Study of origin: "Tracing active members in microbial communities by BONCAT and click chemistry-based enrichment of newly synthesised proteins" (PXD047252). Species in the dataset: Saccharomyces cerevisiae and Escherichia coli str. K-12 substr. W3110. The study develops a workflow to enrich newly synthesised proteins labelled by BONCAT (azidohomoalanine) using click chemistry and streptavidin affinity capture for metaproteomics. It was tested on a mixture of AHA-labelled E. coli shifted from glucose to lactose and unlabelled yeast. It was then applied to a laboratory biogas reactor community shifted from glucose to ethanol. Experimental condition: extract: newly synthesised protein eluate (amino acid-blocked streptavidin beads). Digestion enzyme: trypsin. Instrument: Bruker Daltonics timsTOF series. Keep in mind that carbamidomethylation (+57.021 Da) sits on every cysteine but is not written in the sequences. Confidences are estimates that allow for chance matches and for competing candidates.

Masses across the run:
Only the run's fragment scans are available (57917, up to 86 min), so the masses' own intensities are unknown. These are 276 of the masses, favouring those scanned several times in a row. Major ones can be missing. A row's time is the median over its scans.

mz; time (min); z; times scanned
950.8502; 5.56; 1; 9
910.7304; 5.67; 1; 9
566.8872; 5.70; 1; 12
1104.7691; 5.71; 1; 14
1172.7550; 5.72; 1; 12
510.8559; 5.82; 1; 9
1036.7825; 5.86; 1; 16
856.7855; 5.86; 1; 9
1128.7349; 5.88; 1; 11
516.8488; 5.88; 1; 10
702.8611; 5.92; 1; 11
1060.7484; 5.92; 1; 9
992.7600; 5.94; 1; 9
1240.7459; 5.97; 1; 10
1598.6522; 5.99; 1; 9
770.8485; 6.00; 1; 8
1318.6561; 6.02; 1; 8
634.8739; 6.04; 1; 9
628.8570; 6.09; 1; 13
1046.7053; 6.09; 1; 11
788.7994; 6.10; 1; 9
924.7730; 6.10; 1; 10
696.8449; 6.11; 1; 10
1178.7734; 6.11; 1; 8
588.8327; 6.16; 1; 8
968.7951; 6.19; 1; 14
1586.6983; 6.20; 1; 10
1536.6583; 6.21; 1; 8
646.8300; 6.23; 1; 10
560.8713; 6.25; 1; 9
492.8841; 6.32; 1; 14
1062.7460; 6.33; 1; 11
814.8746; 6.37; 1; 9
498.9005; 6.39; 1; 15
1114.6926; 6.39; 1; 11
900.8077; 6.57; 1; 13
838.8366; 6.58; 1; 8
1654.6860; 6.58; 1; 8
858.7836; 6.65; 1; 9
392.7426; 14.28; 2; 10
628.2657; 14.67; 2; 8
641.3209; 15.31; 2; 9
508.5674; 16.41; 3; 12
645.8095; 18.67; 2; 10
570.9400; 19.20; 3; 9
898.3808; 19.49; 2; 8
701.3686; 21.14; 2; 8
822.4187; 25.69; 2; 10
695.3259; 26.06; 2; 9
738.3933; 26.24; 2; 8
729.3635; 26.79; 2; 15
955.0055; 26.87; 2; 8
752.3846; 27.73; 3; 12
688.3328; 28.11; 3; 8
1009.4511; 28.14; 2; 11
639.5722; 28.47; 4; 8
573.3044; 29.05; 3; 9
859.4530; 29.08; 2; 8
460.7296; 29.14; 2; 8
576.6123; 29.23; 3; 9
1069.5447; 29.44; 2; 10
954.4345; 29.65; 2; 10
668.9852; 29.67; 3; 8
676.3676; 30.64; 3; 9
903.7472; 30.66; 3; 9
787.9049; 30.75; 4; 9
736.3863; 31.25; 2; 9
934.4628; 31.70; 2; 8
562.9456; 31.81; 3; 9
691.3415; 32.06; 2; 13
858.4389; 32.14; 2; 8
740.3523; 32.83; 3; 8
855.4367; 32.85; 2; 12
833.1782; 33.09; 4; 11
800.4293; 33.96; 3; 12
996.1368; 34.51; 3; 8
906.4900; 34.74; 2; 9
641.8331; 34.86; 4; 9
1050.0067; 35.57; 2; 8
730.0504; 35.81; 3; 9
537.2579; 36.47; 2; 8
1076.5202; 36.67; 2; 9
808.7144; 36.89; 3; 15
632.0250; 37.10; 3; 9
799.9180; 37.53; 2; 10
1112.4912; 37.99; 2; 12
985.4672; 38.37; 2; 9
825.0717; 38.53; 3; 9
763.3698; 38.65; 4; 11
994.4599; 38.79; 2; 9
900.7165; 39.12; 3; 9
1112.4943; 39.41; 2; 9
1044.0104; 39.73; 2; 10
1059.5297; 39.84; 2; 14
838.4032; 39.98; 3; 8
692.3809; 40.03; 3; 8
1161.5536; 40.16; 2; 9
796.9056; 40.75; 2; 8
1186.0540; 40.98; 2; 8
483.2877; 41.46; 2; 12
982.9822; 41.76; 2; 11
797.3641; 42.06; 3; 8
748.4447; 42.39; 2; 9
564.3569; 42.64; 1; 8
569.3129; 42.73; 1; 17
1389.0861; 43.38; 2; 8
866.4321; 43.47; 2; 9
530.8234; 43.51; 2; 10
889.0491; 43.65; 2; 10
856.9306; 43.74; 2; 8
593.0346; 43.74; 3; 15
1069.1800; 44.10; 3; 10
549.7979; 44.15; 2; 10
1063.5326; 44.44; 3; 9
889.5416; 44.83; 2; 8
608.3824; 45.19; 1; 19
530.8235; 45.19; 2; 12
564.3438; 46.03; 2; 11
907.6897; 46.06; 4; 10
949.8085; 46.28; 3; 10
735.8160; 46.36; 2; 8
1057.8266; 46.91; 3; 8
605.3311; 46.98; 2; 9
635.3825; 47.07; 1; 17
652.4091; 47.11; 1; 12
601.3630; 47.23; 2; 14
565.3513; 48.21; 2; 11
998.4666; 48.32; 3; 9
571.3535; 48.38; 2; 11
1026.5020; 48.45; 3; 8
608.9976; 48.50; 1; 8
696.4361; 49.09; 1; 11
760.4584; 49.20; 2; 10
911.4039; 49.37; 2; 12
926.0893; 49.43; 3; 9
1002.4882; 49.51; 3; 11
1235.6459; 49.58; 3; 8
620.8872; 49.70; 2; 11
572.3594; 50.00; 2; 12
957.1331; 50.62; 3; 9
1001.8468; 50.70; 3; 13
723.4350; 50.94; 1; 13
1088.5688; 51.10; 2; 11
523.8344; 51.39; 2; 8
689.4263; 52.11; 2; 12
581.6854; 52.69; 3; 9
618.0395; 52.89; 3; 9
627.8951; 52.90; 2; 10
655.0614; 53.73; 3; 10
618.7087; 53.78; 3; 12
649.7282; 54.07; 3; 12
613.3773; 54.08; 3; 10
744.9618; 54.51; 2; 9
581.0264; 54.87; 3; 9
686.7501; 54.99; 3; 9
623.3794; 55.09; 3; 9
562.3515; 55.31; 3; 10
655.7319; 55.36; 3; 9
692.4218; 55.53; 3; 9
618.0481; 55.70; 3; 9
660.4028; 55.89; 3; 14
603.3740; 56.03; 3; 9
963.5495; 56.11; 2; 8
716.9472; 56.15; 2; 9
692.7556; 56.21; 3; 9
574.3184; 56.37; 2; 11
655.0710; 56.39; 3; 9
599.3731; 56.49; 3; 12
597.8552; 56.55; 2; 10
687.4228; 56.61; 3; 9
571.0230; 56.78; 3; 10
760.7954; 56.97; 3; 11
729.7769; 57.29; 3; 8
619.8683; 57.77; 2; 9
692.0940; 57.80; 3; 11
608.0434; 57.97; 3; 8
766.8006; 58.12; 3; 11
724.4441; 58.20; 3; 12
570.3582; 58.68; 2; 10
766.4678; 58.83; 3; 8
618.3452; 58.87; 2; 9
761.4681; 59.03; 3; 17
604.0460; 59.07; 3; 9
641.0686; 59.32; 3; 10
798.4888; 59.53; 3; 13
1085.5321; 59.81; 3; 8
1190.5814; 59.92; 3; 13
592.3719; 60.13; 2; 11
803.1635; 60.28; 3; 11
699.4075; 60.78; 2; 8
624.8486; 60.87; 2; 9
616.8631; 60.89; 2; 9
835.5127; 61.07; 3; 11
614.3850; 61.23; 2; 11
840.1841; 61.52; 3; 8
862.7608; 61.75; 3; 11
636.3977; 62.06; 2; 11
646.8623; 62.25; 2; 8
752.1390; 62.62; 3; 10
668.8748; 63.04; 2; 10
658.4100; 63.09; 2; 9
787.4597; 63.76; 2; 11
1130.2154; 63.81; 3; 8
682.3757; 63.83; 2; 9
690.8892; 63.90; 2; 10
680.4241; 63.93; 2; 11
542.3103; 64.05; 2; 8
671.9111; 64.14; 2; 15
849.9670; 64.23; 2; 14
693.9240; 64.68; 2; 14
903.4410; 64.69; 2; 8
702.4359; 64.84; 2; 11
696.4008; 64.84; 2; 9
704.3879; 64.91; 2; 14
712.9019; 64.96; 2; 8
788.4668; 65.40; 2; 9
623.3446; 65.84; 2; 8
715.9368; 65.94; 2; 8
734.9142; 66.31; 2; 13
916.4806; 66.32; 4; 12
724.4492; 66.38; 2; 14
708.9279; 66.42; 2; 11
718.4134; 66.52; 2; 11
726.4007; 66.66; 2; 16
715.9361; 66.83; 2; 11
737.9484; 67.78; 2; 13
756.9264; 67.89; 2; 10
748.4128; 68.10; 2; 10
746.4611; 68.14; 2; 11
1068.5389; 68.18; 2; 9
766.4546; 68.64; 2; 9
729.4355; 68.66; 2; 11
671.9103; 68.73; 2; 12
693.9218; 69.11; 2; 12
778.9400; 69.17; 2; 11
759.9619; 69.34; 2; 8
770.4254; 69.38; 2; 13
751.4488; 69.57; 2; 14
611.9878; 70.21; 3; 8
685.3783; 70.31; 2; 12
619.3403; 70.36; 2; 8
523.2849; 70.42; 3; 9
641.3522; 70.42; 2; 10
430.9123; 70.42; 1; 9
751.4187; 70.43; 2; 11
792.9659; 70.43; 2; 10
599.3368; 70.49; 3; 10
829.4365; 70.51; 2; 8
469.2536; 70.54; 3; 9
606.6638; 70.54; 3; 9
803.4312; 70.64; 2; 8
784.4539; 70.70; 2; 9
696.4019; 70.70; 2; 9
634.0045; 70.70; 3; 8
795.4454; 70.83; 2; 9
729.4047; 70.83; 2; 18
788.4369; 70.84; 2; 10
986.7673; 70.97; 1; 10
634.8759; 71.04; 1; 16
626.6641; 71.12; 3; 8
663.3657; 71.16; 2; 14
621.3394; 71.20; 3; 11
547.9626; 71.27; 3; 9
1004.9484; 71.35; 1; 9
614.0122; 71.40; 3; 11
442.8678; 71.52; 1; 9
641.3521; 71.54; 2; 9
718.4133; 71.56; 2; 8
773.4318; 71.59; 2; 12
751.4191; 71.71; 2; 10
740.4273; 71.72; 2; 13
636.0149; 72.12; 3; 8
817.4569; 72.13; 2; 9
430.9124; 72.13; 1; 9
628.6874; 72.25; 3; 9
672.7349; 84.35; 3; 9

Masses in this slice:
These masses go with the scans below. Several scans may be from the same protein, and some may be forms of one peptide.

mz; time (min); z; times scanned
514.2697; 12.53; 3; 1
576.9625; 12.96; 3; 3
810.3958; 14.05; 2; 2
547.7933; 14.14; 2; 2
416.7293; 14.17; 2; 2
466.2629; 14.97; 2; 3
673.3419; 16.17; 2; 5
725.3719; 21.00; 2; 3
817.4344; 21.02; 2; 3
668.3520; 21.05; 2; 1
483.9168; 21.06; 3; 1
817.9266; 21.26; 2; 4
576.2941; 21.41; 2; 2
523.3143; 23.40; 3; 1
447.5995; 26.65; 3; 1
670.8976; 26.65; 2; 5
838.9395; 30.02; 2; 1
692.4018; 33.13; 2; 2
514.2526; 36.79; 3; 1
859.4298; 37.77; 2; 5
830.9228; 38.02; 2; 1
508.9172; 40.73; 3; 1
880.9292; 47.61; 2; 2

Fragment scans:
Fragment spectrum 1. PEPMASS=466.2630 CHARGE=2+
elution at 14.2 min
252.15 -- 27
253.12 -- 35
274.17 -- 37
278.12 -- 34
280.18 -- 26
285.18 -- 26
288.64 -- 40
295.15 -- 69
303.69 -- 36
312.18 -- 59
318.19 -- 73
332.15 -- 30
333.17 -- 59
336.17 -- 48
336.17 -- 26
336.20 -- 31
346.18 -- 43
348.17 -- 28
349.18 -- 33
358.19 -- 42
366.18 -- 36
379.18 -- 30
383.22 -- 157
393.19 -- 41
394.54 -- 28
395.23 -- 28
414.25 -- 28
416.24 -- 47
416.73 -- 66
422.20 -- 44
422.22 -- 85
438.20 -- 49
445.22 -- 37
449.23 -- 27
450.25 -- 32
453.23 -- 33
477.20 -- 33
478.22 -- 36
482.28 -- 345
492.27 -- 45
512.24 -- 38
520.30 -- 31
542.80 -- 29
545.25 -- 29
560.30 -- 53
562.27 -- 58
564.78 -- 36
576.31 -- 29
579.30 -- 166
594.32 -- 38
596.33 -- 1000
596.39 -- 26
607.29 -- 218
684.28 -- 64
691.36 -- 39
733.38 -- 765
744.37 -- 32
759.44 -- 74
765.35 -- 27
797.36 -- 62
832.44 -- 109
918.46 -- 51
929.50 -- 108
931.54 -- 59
Peptide call: VVHNVAHR
Probability: 99%
Identified fragments: y2-NH3 295.15, y2 312.18, b3-H2O 318.19, b3 336.20, y3-NH3 366.18, y3 383.22, y7 2+ 416.73, internal HNVA 422.22, b4 450.25, y4 482.28, y5-NH3 579.30, y5 596.33, y6 733.38, y7 832.44

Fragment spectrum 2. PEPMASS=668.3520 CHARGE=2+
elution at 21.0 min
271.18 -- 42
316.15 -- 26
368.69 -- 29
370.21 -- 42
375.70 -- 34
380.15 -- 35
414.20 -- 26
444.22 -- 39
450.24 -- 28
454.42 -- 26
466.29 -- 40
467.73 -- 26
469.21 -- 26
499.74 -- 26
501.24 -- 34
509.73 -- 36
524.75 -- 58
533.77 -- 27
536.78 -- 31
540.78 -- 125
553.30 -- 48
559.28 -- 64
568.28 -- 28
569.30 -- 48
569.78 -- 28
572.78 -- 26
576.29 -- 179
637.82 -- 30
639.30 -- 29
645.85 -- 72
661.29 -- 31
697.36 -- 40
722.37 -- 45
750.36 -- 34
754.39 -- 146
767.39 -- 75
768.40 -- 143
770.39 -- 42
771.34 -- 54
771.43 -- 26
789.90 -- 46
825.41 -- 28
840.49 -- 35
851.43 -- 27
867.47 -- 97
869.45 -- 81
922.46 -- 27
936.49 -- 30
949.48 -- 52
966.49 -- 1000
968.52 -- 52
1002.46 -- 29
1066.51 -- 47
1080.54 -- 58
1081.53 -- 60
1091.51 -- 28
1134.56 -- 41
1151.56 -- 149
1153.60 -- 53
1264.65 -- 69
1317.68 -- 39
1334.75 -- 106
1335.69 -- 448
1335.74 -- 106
Peptide call: ALANPTTNSYKR
Probability: 99%
Identified fragments: b4 370.21, y6-H2O 2+ 375.70, internal NPTT 414.20, b5-NH3 450.24, y3 466.29, y9 2+ 540.78, b11-NH3 2+ 572.78, y10 2+ 576.29, y6 768.40, y7-H2O 851.43, y7 869.45, y8-NH3 949.48, y8 966.49, y9 1080.54, y10-NH3 1134.56, y10 1151.56, y11 1264.65, parent 1335.69

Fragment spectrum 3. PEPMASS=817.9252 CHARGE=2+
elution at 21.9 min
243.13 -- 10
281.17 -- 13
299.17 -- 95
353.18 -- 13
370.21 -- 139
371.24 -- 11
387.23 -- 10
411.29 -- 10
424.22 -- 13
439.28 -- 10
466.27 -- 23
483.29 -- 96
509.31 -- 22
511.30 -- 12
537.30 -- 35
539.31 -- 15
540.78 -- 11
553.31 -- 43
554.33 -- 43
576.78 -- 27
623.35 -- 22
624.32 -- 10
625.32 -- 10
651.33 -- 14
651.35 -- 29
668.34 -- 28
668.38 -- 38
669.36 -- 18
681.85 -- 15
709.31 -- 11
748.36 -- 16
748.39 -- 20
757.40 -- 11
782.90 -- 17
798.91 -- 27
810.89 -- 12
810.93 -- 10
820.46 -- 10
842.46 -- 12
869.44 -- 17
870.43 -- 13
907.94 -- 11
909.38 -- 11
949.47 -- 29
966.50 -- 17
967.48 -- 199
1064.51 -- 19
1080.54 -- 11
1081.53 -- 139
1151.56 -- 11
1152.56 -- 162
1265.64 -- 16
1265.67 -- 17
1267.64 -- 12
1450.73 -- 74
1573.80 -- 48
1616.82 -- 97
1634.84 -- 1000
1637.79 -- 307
Peptide call: AINALANPTTN[Deamidated]SYKR
Probability: 99%
Identified fragments: b3 299.17, b4-NH3 353.18, b4 370.21, y3 466.27, b5 483.29, b6-NH3 537.30, y4 553.31, b6 554.33, y10 2+ 576.78, y11-H2O 2+ 624.32, b7-NH3 651.35, y5 668.34, b7 668.38, b8-NH3 748.39, y7 870.43, y8-H2O 949.47, y8 967.48, y9-NH3 1064.51, y9 1081.53, b12-H2O 1151.56, y10 1152.56, y11 1265.64, y13 1450.73, parent 1634.84

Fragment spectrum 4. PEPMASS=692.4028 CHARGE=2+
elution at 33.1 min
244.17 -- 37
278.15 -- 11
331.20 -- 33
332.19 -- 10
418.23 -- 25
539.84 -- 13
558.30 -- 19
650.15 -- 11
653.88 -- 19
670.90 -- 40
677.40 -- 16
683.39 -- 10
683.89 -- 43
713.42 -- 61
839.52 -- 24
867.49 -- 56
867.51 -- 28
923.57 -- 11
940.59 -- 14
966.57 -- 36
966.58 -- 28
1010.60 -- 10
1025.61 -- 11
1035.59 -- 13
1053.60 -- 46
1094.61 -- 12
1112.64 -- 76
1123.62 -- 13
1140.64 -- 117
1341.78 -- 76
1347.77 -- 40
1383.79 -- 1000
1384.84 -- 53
Peptide call: [Carbamyl]-SASIRIPVVSSPK
Probability: 65%
Could also be: other (35%)
Identified fragments: y2 244.17, y3 331.20, y4 418.23, y10-NH3 2+ 539.84, b5 558.30, parent-H2O 2+ 683.39, parent-NH3 2+ 683.89, y7 713.42, b8 867.51, b9 966.57, a10 1025.61, b10-H2O 1035.59, b10 1053.60, a11 1112.64, b11-NH3 1123.62, b11 1140.64, parent 1383.79

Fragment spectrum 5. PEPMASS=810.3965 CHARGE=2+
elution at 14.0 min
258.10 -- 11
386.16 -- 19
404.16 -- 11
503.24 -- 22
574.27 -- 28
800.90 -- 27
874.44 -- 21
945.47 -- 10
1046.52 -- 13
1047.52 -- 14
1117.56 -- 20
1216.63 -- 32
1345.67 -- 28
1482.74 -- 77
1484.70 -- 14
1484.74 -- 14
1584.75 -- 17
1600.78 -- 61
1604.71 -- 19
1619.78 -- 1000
Peptide call: HHEVATAGQNEVATR
Probability: 99%
Identified fragments: b3 404.16, b4 503.24, b5 574.27, y8 874.44, y9 945.47, y10 1046.52, y10 iso1 1047.52, y11 1117.56, y12 1216.63, y13 1345.67, y14 1482.74, parent 1619.78

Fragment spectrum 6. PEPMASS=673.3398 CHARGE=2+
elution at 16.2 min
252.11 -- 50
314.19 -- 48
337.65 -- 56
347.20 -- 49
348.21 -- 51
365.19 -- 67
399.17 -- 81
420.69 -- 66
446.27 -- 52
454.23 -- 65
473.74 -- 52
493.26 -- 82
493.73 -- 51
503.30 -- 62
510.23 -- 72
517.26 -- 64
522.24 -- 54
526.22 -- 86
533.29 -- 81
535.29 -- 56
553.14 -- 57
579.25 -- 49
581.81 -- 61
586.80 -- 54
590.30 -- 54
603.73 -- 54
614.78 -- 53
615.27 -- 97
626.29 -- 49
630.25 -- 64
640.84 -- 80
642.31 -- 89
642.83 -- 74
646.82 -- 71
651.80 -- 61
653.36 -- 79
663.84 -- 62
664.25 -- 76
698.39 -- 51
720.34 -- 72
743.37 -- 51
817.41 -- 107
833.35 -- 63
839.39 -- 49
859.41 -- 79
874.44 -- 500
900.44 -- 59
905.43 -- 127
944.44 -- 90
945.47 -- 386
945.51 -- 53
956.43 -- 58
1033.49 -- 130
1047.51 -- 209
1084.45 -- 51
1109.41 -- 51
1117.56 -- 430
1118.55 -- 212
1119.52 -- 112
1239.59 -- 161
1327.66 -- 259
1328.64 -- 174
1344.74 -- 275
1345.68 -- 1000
Against scan 5, the neutral mass is about 274.11 Da lighter. The peaks in common include scan 5's y8, y9 and y11.
Peptide call: EVATAGQNEVATR
Probability: 99%
Identified fragments: y3 347.20, y4 446.27, b5-H2O 454.23, y7 817.41, y8 874.44, y9 945.47, y11 1117.56

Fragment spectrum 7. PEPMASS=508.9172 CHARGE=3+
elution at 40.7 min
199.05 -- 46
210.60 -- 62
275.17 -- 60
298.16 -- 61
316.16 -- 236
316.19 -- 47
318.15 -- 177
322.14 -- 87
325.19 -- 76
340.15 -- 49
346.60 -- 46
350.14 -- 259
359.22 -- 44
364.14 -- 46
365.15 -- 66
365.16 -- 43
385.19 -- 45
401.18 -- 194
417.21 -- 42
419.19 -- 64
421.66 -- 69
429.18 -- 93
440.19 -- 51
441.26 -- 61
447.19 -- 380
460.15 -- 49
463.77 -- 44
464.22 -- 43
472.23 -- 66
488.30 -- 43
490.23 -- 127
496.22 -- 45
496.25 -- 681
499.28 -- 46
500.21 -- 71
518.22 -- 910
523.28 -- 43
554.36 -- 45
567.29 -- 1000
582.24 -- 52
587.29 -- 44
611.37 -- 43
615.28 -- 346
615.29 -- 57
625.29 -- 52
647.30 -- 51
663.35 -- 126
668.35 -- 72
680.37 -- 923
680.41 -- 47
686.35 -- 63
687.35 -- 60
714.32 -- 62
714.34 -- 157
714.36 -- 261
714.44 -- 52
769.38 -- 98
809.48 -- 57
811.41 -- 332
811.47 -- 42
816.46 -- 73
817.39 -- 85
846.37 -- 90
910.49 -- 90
Peptide call: PGYEAPVMLAYSAR
Probability: 99%
Identified fragments: y3-NH3 316.16, b3 318.15, internal AYS 322.14, internal GYE 350.14, a4 419.19, b4-H2O 429.18, internal PVML 441.26, b4 447.19, y4 496.25, b5-H2O 500.21, b5 518.22, y5 567.29, b6 615.28, y6-NH3 663.35, y6 680.37, a7 686.35, b7 714.34, y13 2+ 714.36, y7 811.41, y8 910.49

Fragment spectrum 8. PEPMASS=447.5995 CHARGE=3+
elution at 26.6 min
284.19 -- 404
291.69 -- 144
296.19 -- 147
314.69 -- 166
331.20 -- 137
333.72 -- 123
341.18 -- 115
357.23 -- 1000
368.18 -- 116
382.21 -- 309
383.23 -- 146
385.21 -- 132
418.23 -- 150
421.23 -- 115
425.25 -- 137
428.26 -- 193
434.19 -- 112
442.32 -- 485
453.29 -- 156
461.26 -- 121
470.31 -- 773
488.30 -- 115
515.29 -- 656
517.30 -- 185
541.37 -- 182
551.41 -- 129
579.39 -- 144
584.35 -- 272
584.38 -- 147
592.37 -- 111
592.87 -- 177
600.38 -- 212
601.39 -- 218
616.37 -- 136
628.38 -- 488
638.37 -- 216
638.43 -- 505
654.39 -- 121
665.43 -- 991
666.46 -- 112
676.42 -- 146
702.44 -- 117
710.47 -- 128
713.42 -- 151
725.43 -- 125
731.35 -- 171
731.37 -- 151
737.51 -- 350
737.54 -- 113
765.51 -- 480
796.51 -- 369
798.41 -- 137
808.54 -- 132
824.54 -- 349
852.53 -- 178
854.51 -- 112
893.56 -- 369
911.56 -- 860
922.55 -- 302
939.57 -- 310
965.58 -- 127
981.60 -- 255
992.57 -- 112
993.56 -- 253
Peptide call: SASIRIPVVSSPK
Probability: 99%
Identified fragments: b6 2+ 314.69, y3 331.20, b4-H2O 341.18, y4 418.23, b9-H2O 2+ 453.29, b5 515.29, y5 517.30, a6 600.38, y6 616.37, b6 628.38, y7 713.42, b7 725.43, y9-NH3 965.58, b10-H2O 992.57, b10-NH3 993.56

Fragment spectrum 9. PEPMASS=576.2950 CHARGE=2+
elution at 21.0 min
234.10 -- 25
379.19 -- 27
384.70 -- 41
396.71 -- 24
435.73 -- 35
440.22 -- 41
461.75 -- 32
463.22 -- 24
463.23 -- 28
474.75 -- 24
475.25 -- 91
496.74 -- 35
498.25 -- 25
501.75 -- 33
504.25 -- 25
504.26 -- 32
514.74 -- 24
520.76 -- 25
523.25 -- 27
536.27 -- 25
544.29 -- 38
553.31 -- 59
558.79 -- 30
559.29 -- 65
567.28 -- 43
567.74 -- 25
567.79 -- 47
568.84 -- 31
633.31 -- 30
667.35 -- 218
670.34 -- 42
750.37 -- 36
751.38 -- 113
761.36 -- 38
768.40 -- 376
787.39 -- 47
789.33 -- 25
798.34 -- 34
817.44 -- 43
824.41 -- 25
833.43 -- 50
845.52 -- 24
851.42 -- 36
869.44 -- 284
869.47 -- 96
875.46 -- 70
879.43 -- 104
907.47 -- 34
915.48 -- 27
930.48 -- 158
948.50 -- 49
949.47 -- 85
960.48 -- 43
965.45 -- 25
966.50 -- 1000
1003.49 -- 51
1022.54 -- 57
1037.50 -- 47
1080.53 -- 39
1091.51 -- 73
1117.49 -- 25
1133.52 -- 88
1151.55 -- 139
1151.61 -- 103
Against scan 2, this peptide measures about 184.11 Da lighter. Shared peaks include scan 2's y6, y7, y8 and y9.
Peptide call: ANPTTNSYKR
Probability: 99%
Identified fragments: y6 2+ 384.70, y8-H2O 2+ 474.75, y4-NH3 536.27, y4 553.31, parent-H2O 2+ 567.28, parent-NH3 2+ 567.79, y5 667.35, y6-NH3 751.38, y6 768.40, y7-H2O 851.42, y7 869.44, y8-H2O 948.50, y8-NH3 949.47, y8 966.50, y9 1080.53

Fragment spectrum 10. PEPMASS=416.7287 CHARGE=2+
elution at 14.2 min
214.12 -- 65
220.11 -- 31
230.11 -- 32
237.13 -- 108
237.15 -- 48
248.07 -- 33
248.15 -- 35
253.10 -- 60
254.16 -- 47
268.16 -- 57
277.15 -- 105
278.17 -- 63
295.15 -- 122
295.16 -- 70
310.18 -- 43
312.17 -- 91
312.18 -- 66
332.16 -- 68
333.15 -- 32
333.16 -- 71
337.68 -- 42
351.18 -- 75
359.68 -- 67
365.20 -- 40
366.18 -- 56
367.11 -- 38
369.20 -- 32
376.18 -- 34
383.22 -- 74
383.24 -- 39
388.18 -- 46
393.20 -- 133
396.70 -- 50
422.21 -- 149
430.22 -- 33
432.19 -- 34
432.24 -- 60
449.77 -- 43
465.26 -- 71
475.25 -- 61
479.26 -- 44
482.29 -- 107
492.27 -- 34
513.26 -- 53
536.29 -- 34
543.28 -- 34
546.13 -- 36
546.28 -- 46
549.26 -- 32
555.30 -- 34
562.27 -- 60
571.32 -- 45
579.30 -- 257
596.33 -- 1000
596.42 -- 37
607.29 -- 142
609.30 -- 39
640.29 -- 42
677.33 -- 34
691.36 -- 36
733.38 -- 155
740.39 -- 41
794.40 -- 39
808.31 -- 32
Compared with scan 1, this peptide measures about 99.07 Da lighter. Shared peaks include that scan's y2, y3, y4, y5 and y6. Moved by the same mass: that scan's b3 to 237.13 (b2 here), b4 to 351.18 (b3 here).
Peptide call: VHNVAHR
Probability: 98%
Identified fragments: b2 237.13, y2-NH3 295.15, y2 312.18, b3-H2O 333.16, b3 351.18, y3-NH3 366.18, y3 383.22, internal HNVA 422.21, b4-H2O 432.24, y4-NH3 465.26, y4 482.29, y5-NH3 579.30, y5 596.33, y6 733.38

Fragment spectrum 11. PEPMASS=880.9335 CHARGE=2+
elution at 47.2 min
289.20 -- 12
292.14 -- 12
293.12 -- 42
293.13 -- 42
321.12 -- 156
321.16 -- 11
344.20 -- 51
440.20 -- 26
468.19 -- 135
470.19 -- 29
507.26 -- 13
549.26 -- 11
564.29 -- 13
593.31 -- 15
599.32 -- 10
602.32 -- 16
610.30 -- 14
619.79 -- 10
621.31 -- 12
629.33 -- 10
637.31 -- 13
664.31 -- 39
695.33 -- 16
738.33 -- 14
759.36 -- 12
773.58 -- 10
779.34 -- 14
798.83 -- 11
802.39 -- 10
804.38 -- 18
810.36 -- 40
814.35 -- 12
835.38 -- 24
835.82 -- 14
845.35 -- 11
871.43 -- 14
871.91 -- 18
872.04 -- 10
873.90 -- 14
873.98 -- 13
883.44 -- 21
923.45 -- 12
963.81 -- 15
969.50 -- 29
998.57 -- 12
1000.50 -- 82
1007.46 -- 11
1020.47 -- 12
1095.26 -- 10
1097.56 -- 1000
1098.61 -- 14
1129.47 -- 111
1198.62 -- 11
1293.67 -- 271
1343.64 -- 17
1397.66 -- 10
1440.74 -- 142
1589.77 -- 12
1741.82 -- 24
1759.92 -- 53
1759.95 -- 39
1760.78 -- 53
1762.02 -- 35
Peptide call: [Carbamyl]-GGYFPVPPVDSAQDIR
Probability: 40%
Could also be: other (60%)
Identified fragments: a3 293.12, b3 321.12, internal FPV 344.20, b4 468.19, internal YFPV 507.26, y5 602.32, b6 664.31, y7 804.38, y9 1000.50, y10 1097.56, y12 1293.67, y13 1440.74

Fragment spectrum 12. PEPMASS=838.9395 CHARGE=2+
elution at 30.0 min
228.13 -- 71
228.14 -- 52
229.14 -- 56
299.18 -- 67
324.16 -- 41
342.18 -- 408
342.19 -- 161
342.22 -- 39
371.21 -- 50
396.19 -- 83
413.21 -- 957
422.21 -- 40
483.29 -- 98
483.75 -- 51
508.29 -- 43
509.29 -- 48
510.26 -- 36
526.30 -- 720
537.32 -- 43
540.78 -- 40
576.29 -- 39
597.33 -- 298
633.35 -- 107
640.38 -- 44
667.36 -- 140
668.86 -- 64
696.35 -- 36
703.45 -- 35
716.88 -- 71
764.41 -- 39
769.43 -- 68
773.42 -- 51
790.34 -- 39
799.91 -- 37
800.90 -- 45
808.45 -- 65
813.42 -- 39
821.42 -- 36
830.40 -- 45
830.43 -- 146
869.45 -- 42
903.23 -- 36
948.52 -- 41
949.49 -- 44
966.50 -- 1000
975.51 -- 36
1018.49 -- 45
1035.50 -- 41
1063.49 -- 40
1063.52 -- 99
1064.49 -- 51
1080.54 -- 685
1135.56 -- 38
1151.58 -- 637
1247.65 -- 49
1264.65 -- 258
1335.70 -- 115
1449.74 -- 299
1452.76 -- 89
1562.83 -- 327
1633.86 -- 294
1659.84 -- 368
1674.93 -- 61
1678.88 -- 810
Compared with scan 2, this peptide measures about 341.17 Da heavier. Recurring here: that scan's y7, y8, y9, y9 2+, y10, y10 2+ and y11.
Peptide call: [Carbamyl]-AINALANPTTNSYKR
Probability: 90%
Identified fragments: b2 228.13, b3-H2O 324.16, b3 342.18, b4-NH3 396.19, b4 413.21, y8 2+ 483.75, b5-H2O 508.29, b5 526.30, y9 2+ 540.78, y10 2+ 576.29, b6 597.33, y5 667.36, y14-NH3 2+ 773.42, parent-NH3 2+ 830.43, y7 869.45, y8 966.50, y9-NH3 1063.52, y9 1080.54, y10 1151.58, y11-NH3 1247.65, y11 1264.65, y12 1335.70, y13 1449.74, y14 1562.83

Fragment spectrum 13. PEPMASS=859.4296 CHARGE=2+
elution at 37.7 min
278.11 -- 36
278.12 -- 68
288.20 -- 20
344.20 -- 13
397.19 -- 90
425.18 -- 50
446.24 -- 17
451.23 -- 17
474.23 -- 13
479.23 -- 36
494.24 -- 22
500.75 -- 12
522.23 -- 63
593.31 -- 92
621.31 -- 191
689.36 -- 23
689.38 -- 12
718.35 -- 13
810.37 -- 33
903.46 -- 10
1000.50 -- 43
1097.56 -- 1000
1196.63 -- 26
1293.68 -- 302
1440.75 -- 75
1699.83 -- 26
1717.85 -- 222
Peptide call: GGYFPVPPVDSAQDIR
Probability: 99%
Identified fragments: b3 278.11, y2 288.20, internal FPV 344.20, a4 397.19, b4 425.18, a5 494.24, y9 2+ 500.75, b5 522.23, a6 593.31, b6 621.31, y6 689.36, b7 718.35, y8 903.46, y9 1000.50, y10 1097.56, y11 1196.63, y12 1293.68, y13 1440.75, parent 1717.85

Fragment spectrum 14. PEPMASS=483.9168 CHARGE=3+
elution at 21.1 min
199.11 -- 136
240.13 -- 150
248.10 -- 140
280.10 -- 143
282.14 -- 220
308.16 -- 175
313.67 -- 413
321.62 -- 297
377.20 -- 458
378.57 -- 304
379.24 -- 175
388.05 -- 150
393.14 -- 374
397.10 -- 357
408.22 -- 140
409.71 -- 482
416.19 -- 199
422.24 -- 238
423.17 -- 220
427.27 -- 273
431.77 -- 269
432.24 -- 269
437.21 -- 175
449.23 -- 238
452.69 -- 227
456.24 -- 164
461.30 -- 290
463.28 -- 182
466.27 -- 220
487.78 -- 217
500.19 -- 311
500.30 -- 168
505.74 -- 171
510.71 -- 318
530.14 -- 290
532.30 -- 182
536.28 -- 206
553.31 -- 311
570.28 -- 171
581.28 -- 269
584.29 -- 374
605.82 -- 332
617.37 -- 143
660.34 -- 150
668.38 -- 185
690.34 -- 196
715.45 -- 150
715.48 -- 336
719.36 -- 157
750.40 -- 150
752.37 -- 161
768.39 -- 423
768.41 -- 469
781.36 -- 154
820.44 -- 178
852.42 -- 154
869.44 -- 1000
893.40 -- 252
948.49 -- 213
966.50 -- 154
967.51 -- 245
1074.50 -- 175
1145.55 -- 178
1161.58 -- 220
Relative to scan 2, this peptide measures about 114.04 Da heavier. Shared peaks include that scan's y6, y7 and y8.
Peptide call: NALANPTTNSYKR
Probability: 60%
Could also be: other (40%)
Identified fragments: b3-NH3 282.14, y4-NH3 536.28, y4 553.31, y6-H2O 750.40, y6 768.39, y7-NH3 852.42, y7 869.44, y8-H2O 948.49, y8 966.50

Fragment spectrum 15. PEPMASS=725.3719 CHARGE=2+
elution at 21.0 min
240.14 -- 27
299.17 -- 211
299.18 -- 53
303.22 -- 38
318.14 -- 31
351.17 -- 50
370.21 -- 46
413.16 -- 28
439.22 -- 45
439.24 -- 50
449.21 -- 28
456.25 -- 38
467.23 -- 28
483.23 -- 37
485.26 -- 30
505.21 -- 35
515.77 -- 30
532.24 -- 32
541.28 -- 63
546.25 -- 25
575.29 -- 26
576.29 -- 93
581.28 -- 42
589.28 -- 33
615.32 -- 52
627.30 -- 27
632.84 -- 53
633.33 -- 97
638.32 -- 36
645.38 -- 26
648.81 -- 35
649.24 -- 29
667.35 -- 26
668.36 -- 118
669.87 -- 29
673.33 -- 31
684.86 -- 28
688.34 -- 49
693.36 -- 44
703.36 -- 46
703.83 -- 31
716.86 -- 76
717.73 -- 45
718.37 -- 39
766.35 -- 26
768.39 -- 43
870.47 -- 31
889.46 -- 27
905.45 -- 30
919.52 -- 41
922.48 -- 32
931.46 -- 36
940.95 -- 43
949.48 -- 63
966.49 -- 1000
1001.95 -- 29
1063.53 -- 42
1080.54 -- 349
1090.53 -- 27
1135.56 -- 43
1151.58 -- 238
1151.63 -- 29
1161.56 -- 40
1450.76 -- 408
Compared with scan 2, this peptide measures about 114.04 Da heavier. Shared peaks include scan 2's y6, y8, y9, y10 and y10 2+.
Peptide call: NALANPTTNSYKR
Probability: 99%
Identified fragments: b3 299.17, y2 303.22, b4 370.21, b5-NH3 467.23, y10 2+ 576.29, y11 2+ 632.84, b12 2+ 638.32, y5 667.35, y12 2+ 668.36, parent-NH3 2+ 716.86, y6 768.39, y8-NH3 949.48, y8 966.49, y9-NH3 1063.53, y9 1080.54, y10 1151.58

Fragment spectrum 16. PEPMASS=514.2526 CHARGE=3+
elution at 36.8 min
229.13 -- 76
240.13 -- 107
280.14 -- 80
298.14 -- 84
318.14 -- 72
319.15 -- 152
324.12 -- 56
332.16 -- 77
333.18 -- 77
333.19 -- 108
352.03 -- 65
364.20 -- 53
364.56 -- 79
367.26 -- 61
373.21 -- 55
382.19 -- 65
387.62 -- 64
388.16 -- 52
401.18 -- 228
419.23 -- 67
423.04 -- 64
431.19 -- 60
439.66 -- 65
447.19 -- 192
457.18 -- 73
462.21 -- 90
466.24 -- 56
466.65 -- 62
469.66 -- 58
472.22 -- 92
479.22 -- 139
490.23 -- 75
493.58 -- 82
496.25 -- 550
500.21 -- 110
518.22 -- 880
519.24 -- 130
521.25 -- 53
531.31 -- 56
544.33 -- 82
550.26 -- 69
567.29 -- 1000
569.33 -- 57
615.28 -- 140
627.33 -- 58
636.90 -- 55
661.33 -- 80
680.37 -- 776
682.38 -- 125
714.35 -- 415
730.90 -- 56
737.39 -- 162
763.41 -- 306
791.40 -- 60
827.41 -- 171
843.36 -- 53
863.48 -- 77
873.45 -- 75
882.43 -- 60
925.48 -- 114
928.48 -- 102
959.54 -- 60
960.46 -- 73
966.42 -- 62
Compared with scan 7, this peptide measures about 16.01 Da heavier. Recurring here: scan 7's b3, b4, b5, b6, b7, y4, y5 and y6. Moved by the same mass: scan 7's y7 to 827.41.
Peptide call: PGYEAPVM[Oxidation]LAYSAR
Probability: 99%
Identified fragments: y2-NH3 229.13, internal EAP 298.14, b3 318.14, y3 333.19, b4 447.19, y4-NH3 479.22, a5 490.23, y4 496.25, b5-H2O 500.21, b5 518.22, y5-NH3 550.26, y5 567.29, b6 615.28, y6 680.37, b7 714.35, y7-CH4SO 763.41, y7 827.41, b8-H2O 843.36

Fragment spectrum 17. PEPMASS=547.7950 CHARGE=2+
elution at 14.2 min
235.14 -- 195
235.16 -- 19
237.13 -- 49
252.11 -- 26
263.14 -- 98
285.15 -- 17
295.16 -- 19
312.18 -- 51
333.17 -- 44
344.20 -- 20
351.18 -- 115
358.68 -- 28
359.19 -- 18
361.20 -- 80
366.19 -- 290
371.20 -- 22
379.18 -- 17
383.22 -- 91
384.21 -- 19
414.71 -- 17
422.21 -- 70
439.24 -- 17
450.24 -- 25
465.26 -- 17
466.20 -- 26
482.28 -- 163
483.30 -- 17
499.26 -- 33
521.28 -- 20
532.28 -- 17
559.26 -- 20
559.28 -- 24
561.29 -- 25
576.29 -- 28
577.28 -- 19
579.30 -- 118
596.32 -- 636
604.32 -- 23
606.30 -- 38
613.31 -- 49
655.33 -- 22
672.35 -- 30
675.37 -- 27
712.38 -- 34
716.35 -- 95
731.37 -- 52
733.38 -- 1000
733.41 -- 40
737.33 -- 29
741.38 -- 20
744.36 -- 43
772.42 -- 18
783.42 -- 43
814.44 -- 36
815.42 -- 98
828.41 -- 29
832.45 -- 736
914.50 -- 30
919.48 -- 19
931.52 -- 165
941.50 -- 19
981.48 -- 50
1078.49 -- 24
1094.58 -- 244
Relative to scan 1, this peptide measures about 163.06 Da heavier. Recurring here: that scan's y2, y3, y4, y5, y6 and y7. Shifted by that mass: that scan's b3 to 499.26 (b4 here), b4 to 613.31 (b5 here).
Peptide call: YVVHNVAHR
Probability: 99%
Identified fragments: a2 235.14, internal VH 237.13, internal HN 252.11, b2 263.14, internal NVA 285.15, y2 312.18, b3-H2O 344.20, internal VHN 351.18, y6-NH3 2+ 358.68, y3-NH3 366.19, y3 383.22, internal HNVA 422.21, internal VVHN 450.24, y4-NH3 465.26, y4 482.28, b4 499.26, y5-NH3 579.30, y5 596.32, b5 613.31, b6 712.38, y6-NH3 716.35, y6 733.38, b7 783.42, y7-NH3 815.42, y7 832.45, y8-NH3 914.50, y8 931.52, parent 1094.58

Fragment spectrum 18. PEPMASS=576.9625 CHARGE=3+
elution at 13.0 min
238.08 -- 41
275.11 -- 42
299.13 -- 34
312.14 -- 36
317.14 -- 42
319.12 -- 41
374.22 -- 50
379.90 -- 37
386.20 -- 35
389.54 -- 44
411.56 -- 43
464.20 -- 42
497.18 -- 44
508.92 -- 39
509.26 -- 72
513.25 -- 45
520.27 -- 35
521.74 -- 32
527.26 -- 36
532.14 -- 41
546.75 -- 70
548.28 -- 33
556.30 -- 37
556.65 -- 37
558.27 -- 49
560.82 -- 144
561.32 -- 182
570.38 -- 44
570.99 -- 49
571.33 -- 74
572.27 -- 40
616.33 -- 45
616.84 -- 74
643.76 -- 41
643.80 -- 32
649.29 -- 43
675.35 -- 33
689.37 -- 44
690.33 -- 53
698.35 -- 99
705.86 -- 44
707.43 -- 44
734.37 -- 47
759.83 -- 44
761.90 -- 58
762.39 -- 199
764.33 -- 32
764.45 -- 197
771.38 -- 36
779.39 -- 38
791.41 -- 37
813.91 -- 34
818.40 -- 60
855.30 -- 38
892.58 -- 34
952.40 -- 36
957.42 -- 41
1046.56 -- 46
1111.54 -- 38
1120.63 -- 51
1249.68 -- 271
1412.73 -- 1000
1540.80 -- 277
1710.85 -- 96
Peptide call: STQYEGGNKGHRPAVK
Probability: 90%
Identified fragments: b3 317.14, y7-NH3 2+ 374.22, y11 2+ 560.82, y5 570.38, y12-H2O 2+ 616.33, y12-NH3 2+ 616.84, b12-H2O 2+ 649.29, y13-NH3 2+ 698.35, y6 707.43, y14-H2O 2+ 761.90, y14-NH3 2+ 762.39, y7 764.45, y11 1120.63, y12 1249.68, y13 1412.73, y14 1540.80

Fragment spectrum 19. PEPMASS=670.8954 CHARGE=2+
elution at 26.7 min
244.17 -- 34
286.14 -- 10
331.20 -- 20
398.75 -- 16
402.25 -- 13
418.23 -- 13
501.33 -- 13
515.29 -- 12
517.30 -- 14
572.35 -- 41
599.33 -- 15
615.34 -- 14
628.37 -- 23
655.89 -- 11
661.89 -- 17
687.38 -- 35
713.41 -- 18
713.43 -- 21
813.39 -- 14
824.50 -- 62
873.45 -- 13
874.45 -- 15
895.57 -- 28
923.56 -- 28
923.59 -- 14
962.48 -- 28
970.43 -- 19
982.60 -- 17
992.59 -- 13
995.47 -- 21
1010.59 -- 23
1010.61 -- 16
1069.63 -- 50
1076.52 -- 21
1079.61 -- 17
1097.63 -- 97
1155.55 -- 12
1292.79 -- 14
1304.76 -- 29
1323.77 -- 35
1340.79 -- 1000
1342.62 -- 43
Same neutral mass as scan 8, at another charge and at about the same time. The peaks in common include scan 8's b5, b6, y3, y4, y5 and y7.
Peptide call: SASIRIPVVSSPK
Probability: 98%
Identified fragments: y2 244.17, y3 331.20, y4 418.23, b5 515.29, y5 517.30, y6-NH3 599.33, b6 628.37, parent-H2O 2+ 661.89, y7 713.41, b8 824.50, a9 895.57, b9 923.56, y9 982.60, b10-H2O 992.59, b10 1010.59, a11 1069.63, b11-H2O 1079.61, b11 1097.63, parent 1340.79

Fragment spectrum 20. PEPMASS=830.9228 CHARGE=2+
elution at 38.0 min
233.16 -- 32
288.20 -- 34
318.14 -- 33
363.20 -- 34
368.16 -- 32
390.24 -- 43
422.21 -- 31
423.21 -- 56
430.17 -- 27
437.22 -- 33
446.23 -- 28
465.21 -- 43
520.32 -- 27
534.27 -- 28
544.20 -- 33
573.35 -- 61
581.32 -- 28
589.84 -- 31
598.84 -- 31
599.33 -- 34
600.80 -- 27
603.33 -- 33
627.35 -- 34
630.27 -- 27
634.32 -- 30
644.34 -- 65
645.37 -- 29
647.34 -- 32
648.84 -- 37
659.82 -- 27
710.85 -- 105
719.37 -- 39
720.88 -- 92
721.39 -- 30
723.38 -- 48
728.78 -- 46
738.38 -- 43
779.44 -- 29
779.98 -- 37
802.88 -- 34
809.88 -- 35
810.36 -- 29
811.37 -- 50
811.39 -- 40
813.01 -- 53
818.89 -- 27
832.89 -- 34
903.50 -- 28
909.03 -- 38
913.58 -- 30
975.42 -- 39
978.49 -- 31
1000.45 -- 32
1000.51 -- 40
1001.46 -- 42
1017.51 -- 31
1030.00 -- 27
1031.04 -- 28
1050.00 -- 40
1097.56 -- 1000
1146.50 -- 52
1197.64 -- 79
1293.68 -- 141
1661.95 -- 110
Compared with scan 13, the neutral mass is about 57.01 Da lighter. Shared peaks include that scan's y9, y10 and y12. Shifted by that mass: scan 13's b4 to 368.16 (b3 here), b5 to 465.21 (b4 here).
Peptide call: GYFPVPPVDSAQDIR
Probability: 80%
Could also be: other (20%)
Identified fragments: b3 368.16, b4 465.21, y12 2+ 647.34, y13 2+ 720.88, y9 1000.51, y10 1097.56, y12 1293.68

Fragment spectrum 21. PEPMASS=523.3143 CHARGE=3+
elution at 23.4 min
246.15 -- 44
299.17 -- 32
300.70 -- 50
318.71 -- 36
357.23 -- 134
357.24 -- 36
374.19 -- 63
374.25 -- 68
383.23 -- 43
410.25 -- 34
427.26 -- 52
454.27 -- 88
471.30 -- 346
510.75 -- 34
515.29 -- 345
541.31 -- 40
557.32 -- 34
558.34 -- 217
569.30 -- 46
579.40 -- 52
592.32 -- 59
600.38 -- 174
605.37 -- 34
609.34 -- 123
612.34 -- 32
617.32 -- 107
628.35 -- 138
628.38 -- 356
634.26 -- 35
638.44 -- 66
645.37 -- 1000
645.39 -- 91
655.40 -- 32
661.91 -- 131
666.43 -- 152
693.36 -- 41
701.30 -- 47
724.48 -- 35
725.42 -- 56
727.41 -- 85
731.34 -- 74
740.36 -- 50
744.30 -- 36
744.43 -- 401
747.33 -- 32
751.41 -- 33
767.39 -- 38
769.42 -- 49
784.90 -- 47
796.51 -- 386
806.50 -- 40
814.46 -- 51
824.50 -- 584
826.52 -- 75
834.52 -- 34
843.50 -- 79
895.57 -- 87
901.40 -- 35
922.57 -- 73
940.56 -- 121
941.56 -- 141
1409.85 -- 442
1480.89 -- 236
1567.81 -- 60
Against scan 8, the neutral mass is about 227.14 Da heavier. The peaks in common include scan 8's b5, b6 and b7. Shifted by that mass: that scan's y3 to 558.34 (y5 here), y4 to 645.37 (y6 here), y5 to 744.43 (y7 here), y6 to 843.50 (y8 here), y7 to 940.56 (y9 here).
Peptide call: SASIRIPVVSSPKAR
Probability: 99%
Identified fragments: y2 246.15, y3-NH3 357.23, y3 374.25, y4-NH3 454.27, y4 471.30, b5 515.29, y5-NH3 541.31, y5 558.34, a6 600.38, y11 2+ 605.37, y6-NH3 628.35, b6 628.38, y6 645.37, y12 2+ 661.91, b7 725.42, y7-NH3 727.41, y7 744.43, a8 796.51, b8-H2O 806.50, b8 824.50, y8 843.50, y9-H2O 922.57, y9 940.56, y9 iso1 941.56, y13 1409.85, y14 1480.89

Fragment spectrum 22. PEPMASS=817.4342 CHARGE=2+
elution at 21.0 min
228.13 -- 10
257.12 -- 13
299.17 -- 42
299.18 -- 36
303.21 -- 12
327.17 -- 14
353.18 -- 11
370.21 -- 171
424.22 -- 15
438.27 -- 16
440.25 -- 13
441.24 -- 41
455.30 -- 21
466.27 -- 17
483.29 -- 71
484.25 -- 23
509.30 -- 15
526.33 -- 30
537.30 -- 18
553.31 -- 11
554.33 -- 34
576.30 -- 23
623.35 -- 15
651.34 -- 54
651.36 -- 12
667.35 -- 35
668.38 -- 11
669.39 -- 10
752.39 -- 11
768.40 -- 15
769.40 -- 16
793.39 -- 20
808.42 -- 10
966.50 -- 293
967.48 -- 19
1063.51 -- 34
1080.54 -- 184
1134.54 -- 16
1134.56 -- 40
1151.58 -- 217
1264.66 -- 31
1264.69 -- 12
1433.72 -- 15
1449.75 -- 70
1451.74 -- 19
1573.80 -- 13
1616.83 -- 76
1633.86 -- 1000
Compared with scan 3, the neutral mass is about 0.98 Da lighter. Recurring here: scan 3's b3, b4, b5, b6, b7, y3 and y4. Shifted by that mass, divided by the ion's charge: scan 3's y5 to 667.35, y8 to 966.50, y9 to 1080.54, y10 to 1151.58, y10 2+ to 576.30.
Peptide call: AINALANPTTNSYKR
Probability: 99%
Identified fragments: internal IN 228.13, b3 299.17, y2 303.21, b4-NH3 353.18, b4 370.21, a5 455.30, y3 466.27, b5 483.29, a6 526.33, b6-NH3 537.30, y4 553.31, b6 554.33, y10 2+ 576.30, b7-NH3 651.34, y5 667.35, b7 668.38, y6 768.40, parent-H2O 2+ 808.42, y8 966.50, y9-NH3 1063.51, y9 1080.54, y10-NH3 1134.54, y10 1151.58, y11 1264.66, y13 1449.75, parent 1633.86

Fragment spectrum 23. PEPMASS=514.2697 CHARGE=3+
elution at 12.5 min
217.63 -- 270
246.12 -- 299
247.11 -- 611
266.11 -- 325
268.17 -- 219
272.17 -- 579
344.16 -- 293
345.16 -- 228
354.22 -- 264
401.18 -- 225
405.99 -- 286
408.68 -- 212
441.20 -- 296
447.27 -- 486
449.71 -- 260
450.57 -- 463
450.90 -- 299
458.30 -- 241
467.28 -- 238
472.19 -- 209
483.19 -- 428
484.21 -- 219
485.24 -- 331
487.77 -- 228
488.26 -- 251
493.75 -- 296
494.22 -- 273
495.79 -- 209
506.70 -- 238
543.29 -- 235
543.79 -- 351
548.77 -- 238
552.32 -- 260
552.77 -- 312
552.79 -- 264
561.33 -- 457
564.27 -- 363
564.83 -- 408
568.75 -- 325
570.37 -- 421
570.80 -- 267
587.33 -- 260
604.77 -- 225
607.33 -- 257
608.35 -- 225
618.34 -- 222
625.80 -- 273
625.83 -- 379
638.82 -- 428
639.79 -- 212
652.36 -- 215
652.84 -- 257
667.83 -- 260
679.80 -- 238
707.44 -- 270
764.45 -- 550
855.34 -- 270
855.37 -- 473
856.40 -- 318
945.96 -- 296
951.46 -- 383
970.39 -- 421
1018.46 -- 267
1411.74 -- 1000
Compared with scan 18, this peptide measures about 188.08 Da lighter. Recurring here: scan 18's y5, y6 and y7.
Peptide call: QYEGGNKGHRPAVK
Probability: 65%
Could also be: other (35%)
Identified fragments: y6 2+ 354.22, b8-H2O 2+ 408.68, y11-NH3 2+ 552.32, b10 2+ 564.27, y5 570.37, b12-NH3 2+ 639.79, y6 707.44, y7 764.45

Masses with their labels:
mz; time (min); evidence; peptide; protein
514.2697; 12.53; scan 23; QYEGGNKGHRPAVK (uncertain); glnA, if the peptide is right
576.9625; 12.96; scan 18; STQYEGGNKGHRPAVK; glnA
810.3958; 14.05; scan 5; HHEVATAGQNEVATR; glnA
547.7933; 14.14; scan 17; YVVHNVAHR; glnA
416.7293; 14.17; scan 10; VHNVAHR; glnA
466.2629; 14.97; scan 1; VVHNVAHR; glnA
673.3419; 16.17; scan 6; EVATAGQNEVATR; glnA
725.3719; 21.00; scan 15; NALANPTTNSYKR; glnA
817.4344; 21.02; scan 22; AINALANPTTNSYKR; glnA
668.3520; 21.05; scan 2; ALANPTTNSYKR; glnA
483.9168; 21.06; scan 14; NALANPTTNSYKR (uncertain); glnA, if the peptide is right
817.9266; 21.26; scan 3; AINALANPTTN[Deamidated]SYKR; glnA
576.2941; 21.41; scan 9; ANPTTNSYKR; glnA
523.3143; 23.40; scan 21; SASIRIPVVSSPKAR; glnA
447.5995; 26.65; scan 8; SASIRIPVVSSPK; glnA
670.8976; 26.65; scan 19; SASIRIPVVSSPK; glnA
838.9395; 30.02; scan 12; [Carbamyl]-AINALANPTTNSYKR; glnA
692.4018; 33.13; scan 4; [Carbamyl]-SASIRIPVVSSPK (uncertain); glnA, if the peptide is right
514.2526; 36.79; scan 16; PGYEAPVM[Oxidation]LAYSAR; glnA
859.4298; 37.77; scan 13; GGYFPVPPVDSAQDIR; glnA
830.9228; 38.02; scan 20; GYFPVPPVDSAQDIR (uncertain); glnA, if the peptide is right
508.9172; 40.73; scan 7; PGYEAPVMLAYSAR; glnA
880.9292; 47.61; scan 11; [Carbamyl]-GGYFPVPPVDSAQDIR (only a guess); glnA, if the peptide is right

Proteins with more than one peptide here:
- Scans 1, 2, 3, 5, 6, 7, 8, 9, 10, 12, 13, 15, 16, 17, 18, 19, 21 and 22: 14 peptides of Glutamine synthetase (glnA, P0A9C7). These scans cover residues 162-193, 211-225, 241-249, 308-322, 325-338 and 341-355 of its 469 residues. Scans 4, 11, 14, 20 and 23 may belong here too.